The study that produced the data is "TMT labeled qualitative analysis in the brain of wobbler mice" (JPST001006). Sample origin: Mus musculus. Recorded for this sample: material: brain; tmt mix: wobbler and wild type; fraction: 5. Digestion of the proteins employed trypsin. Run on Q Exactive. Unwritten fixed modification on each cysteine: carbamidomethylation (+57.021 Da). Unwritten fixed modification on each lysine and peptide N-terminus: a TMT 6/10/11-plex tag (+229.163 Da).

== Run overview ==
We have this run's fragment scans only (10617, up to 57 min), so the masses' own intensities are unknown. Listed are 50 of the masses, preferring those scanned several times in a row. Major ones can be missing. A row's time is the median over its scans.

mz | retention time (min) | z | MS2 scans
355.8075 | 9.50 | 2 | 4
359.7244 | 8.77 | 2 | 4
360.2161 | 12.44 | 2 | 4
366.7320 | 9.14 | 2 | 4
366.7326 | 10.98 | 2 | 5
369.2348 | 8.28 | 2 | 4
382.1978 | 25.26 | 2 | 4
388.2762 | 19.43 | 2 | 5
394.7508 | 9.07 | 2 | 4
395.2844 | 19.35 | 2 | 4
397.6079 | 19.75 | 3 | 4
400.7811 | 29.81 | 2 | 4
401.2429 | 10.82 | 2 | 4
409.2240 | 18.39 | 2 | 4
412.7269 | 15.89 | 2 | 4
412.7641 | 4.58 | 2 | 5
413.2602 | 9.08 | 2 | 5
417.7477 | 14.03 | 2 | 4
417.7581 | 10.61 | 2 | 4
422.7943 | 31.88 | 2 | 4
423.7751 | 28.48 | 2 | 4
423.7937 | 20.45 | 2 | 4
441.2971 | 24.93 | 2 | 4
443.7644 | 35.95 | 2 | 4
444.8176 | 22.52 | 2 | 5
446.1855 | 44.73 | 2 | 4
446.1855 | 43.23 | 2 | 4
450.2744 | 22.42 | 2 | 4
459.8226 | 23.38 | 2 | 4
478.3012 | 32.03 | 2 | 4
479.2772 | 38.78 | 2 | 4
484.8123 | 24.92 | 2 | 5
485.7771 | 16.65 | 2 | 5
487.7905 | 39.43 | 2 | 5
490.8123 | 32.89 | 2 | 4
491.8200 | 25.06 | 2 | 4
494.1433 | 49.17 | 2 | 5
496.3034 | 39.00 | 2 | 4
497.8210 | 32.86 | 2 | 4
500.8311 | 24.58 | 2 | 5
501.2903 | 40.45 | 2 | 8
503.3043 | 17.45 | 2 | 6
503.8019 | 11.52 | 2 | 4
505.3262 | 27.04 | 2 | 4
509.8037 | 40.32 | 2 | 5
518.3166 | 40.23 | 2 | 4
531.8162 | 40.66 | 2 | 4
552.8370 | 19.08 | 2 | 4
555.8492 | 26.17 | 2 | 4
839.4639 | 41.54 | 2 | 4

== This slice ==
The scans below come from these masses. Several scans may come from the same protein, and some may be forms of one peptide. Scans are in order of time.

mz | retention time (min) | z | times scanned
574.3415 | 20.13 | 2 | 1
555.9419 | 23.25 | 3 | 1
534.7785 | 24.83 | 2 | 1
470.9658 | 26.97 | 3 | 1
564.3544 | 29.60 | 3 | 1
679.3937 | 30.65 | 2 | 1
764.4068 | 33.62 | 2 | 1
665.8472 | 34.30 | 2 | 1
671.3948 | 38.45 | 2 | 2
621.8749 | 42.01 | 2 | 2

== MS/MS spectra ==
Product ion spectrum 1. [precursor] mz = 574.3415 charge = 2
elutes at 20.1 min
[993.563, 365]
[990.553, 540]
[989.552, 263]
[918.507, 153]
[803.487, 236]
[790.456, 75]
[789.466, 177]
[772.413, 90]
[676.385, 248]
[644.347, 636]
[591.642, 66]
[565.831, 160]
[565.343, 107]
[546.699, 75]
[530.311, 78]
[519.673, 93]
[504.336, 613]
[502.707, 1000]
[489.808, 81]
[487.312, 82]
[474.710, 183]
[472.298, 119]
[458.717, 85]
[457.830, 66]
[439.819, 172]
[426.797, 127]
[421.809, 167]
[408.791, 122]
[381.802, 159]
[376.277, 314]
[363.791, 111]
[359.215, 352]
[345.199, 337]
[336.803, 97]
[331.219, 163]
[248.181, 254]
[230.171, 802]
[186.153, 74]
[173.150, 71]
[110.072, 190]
Fragment matches: no ion series assigned
Leading candidate: no reliable match

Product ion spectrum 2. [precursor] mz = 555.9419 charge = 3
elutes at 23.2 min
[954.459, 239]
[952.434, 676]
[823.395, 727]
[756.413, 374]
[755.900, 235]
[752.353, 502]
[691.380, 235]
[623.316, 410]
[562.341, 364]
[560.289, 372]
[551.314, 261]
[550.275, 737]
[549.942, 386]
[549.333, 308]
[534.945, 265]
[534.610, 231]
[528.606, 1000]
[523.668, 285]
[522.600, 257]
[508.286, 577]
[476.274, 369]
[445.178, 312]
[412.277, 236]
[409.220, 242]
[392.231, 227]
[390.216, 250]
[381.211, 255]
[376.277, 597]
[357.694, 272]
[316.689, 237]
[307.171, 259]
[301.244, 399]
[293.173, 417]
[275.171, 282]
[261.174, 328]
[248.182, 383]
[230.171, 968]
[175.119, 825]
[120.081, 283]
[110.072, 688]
Fragment matches: y1 (175.119), y3 (409.220), y4 (508.286), y5 (623.316), y6 (752.353), y7 (823.395), y8 (952.434), b2 (476.274), b3(2+) (307.171), b4(2+) (357.694), b2-CH4SO (412.277), b3-CH4SO (549.333), a1 (301.244), precursor-CH4SO(3+) (534.610), precursor-H2O(3+) (549.942), immonium H (110.072), immonium F (120.081), cleaved tag (230.171), precursor-CH4SO(3+) M+1 (534.945), precursor-H2O(3+) M+1 (550.275)
Leading candidate: VM(+15.99)HTEAEDVSFR
Confidence: confident
Protein: Neurexin-3 (Nrxn3, Q6P9K9)

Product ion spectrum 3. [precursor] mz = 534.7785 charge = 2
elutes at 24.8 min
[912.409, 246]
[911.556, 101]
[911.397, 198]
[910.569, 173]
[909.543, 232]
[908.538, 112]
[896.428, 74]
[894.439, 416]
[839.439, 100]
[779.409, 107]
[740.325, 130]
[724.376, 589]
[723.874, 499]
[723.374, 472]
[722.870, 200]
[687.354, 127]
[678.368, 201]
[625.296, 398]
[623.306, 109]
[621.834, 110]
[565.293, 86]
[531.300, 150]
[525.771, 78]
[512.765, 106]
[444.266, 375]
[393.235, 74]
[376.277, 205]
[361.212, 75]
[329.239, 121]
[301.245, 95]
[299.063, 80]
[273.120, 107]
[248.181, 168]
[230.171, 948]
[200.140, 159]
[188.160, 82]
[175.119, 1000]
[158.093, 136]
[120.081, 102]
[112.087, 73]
Fragment matches: y1 (175.119), y5 (625.296), y6 (740.325), b1 (329.239), b2 (444.266), b3 (531.300), b4 (678.368), b5 (779.409), b6 (894.439), y1-NH3 (158.093), y2-NH3 (273.120), a1 (301.245), precursor-H2O(2+) (525.771), immonium R-NH3 (112.087), immonium F (120.081), cleaved tag (230.171)
Leading candidate: VDSFTDR
Confidence: confident
Protein: Protein phosphatase 1E (Ppm1e, Q80TL0)

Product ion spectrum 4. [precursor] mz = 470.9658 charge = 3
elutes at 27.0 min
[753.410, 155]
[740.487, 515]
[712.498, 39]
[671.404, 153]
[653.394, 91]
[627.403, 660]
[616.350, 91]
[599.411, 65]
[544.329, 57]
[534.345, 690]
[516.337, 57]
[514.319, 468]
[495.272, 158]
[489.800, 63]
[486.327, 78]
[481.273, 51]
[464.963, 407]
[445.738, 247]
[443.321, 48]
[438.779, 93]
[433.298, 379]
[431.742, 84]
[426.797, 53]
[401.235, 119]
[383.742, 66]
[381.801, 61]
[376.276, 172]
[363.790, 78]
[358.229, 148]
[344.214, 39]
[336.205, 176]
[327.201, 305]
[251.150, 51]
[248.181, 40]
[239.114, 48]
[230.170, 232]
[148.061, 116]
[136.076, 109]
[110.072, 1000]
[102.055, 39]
Fragment matches: y1 (376.276), y2 (433.298), y3 (534.345), y4 (671.404), y4(2+) (336.205), b1 (344.214), b2 (401.235), b3 (514.319), b4 (627.403), b5 (740.487), b7(2+) (489.800), y3-H2O (516.337), y4-H2O (653.394), y4-H2O(2+) (327.201), y5-H2O(2+) (383.742), a3 (486.327), a4 (599.411), a5 (712.498), precursor-H2O(3+) (464.963), int HT (239.114), int LH (251.150), immonium H (110.072), cleaved tag (230.170)
Leading candidate: NGLILHTGK
Confidence: confident
Protein: Neurexin-3 (Nrxn3, Q6P9K9)

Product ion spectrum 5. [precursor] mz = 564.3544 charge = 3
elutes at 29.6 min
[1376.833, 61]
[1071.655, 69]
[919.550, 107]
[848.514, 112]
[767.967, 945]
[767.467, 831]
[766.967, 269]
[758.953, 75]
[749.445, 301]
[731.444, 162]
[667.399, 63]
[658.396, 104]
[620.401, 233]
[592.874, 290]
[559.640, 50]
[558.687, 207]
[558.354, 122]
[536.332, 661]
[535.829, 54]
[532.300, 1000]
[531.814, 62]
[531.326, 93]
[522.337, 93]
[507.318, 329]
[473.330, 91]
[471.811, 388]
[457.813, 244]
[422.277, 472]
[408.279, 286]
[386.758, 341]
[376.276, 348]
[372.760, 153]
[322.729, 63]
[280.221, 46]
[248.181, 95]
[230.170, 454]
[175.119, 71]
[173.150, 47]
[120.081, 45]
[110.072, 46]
Fragment matches: y1 (376.276), y2 (507.318), y3 (620.401), y4 (749.445), y5 (848.514), y6 (919.550), b2(2+) (322.729), b3(2+) (386.758), b4(2+) (422.277), b5(2+) (471.811), b6 (1071.655), b6(2+) (536.332), b7(2+) (592.874), b8(2+) (658.396), precursor-H2O(3+) (558.354), cleaved tag (230.170), precursor-H2O(3+) M+1 (558.687)
Leading candidate: KGQAVELMK
Confidence: confident
Protein: Protein phosphatase 1E (Ppm1e, Q80TL0)

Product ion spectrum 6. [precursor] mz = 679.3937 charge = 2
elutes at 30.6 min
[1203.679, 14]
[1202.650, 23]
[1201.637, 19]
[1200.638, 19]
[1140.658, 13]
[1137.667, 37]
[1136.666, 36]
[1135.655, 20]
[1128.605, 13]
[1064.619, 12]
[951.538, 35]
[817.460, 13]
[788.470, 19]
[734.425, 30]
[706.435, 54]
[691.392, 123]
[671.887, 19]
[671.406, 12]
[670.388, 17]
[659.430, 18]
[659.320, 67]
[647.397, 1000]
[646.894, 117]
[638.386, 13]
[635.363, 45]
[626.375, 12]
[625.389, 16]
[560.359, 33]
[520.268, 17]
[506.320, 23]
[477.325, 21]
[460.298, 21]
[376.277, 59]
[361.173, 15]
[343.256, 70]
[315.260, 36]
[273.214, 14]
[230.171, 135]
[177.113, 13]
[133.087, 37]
Fragment matches: y1 (376.277), y2 (477.325), b1 (343.256), b2 (506.320), b3 (635.363), b4 (734.425), y2-NH3 (460.298), y3-CH4SO (560.359), y4-CH4SO (659.430), y5-CH4SO (788.470), y6-CH4SO (951.538), a1 (315.260), a4 (706.435), precursor-CH4SO(2+) (647.397), precursor-H2O(2+) (670.388), cleaved tag (230.171)
Leading candidate: LYEVM(+15.99)TK
Confidence: probable
Protein: Amphiphysin (Amph, Q7TQF7)

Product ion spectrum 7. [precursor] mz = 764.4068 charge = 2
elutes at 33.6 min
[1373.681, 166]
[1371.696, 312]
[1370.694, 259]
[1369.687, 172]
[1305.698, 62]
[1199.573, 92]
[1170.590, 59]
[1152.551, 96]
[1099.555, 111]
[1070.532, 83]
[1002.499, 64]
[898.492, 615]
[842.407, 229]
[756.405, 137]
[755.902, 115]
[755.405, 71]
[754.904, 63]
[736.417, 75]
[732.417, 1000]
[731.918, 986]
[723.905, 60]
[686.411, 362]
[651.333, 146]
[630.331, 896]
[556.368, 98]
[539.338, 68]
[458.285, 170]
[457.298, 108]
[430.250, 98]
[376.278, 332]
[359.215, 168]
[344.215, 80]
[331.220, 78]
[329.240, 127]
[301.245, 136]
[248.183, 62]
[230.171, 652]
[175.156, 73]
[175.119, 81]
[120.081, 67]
Fragment matches: y1 (376.278), y2 (539.338), y3 (686.411), y5 (898.492), y7 (1070.532), y8 (1199.573), b1 (329.240), b2 (458.285), b4 (630.331), b6 (842.407), b8 (1152.551), a1 (301.245), precursor-H2O(2+) (755.405), precursor-NH3(2+) (755.902), immonium F (120.081), cleaved tag (230.171), precursor-NH3(2+) M+1 (756.405)
Leading candidate: VEGDPDFYK
Confidence: confident
Protein: Spondin-1 (Spon1, Q8VCC9)

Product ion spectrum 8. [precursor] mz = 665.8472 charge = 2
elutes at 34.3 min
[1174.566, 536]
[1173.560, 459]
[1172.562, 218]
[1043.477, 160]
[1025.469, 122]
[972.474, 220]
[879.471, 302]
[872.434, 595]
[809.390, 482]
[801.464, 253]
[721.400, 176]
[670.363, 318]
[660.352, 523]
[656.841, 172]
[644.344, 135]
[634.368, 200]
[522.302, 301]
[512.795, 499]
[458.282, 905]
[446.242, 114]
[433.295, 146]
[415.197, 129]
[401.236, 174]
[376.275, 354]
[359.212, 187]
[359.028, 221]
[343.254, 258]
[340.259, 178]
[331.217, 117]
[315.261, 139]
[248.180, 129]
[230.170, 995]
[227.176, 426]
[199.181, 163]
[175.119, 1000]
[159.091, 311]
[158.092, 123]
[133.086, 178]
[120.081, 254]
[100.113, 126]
Fragment matches: y1 (175.119), y4 (522.302), y8 (972.474), b1 (359.212), b5 (809.390), b7 (1043.477), y1-NH3 (158.092), b7-H2O (1025.469), a1 (331.217), precursor-H2O(2+) (656.841), immonium F (120.081), cleaved tag (230.170)
Leading candidate: EGYTEFSLR
Confidence: probable
Protein: Spondin-1 (Spon1, Q8VCC9)

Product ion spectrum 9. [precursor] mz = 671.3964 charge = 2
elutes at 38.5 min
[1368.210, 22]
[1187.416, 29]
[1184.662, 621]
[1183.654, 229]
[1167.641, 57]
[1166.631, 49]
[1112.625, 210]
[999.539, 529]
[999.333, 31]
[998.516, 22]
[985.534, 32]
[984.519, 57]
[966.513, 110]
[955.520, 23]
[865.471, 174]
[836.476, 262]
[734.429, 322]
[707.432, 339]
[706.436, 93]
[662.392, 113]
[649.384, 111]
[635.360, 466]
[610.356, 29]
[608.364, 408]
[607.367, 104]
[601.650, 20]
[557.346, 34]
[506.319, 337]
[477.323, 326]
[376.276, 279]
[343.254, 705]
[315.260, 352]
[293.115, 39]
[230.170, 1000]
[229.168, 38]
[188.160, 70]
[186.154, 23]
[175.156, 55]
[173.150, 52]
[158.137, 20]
Relative to scan 6, this peptide measures about 15.99 Da lighter. Recurring here: that scan's b1, b2, b3, b4, y1 and y2.
Fragment matches: y1 (376.276), y2 (477.323), y3 (608.364), y4 (707.432), y5 (836.476), y6 (999.539), b1 (343.254), b2 (506.319), b3 (635.360), b4 (734.429), b5 (865.471), b6 (966.513), a1 (315.260), a3 (607.367), a4 (706.436), precursor-H2O(2+) (662.392), int YE (293.115), cleaved tag (230.170)
Leading candidate: LYEVMTK
Confidence: confident
Protein: Amphiphysin (Amph, Q7TQF7)

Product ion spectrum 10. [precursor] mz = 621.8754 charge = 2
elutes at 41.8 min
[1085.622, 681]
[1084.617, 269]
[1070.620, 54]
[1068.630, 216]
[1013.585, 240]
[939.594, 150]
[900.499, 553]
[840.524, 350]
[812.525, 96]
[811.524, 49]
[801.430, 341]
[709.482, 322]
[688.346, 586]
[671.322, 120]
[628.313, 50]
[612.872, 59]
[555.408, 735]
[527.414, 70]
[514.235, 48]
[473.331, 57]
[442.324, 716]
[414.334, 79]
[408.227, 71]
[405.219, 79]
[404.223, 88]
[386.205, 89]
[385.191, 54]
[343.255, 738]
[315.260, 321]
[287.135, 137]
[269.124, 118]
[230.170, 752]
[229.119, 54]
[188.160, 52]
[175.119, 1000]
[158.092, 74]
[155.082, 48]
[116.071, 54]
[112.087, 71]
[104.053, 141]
Fragment matches: y1 (175.119), y6 (688.346), y7 (801.430), y8 (900.499), b1 (343.255), b2 (442.324), b3 (555.408), b5 (709.482), b6 (840.524), b7 (939.594), b8 (1068.630), y1-NH3 (158.092), y2-NH3 (287.135), y3-NH3 (386.205), y6-NH3 (671.322), a1 (315.260), a3 (527.414), a6 (812.525), precursor-H2O(2+) (612.872), int PG (155.082), int VE (229.119), int PGMV (385.191), int PGMVE (514.235), immonium M (104.053), immonium R-NH3 (112.087), cleaved tag (230.170)
Leading candidate: LVLPGMVER
Confidence: possible
Alternative assignments: IVLPGMVER - possible
These differ only by I and L, which have the same mass.
Protein: Very-long-chain 3-oxoacyl-CoA reductase (Hsd17b12, O70503) (or a close relative)

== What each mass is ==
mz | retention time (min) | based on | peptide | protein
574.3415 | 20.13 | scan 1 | not assigned | -
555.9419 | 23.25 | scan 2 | VM(+15.99)HTEAEDVSFR | Nrxn3
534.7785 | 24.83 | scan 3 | VDSFTDR | Ppm1e
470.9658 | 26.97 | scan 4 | NGLILHTGK | Nrxn3
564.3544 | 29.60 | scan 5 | KGQAVELMK | Ppm1e
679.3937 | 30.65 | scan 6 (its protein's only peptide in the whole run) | LYEVM(+15.99)TK | Amph (rests on one peptide)
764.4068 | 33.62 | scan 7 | VEGDPDFYK | Spon1
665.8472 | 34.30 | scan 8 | EGYTEFSLR | Spon1
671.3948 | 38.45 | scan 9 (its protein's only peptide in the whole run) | LYEVMTK | Amph (rests on one peptide)
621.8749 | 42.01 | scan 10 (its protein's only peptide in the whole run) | LVLPGMVER (I or L uncertain) | Hsd17b12 (or a close relative) (rests on one peptide)

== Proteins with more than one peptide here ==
- Scans 2 and 4: 2 peptides of Neurexin-3 (Nrxn3, Q6P9K9). These scans cover residues 293-301 and 701-712 of its 1571 residues.
- Scans 3 and 5: 2 peptides of Protein phosphatase 1E (Ppm1e, Q80TL0). These scans cover residues 354-362 and 543-549 of its 749 residues.
- Scans 7 and 8: 2 peptides of Spondin-1 (Spon1, Q8VCC9). These scans cover residues 56-73 of its 807 residues.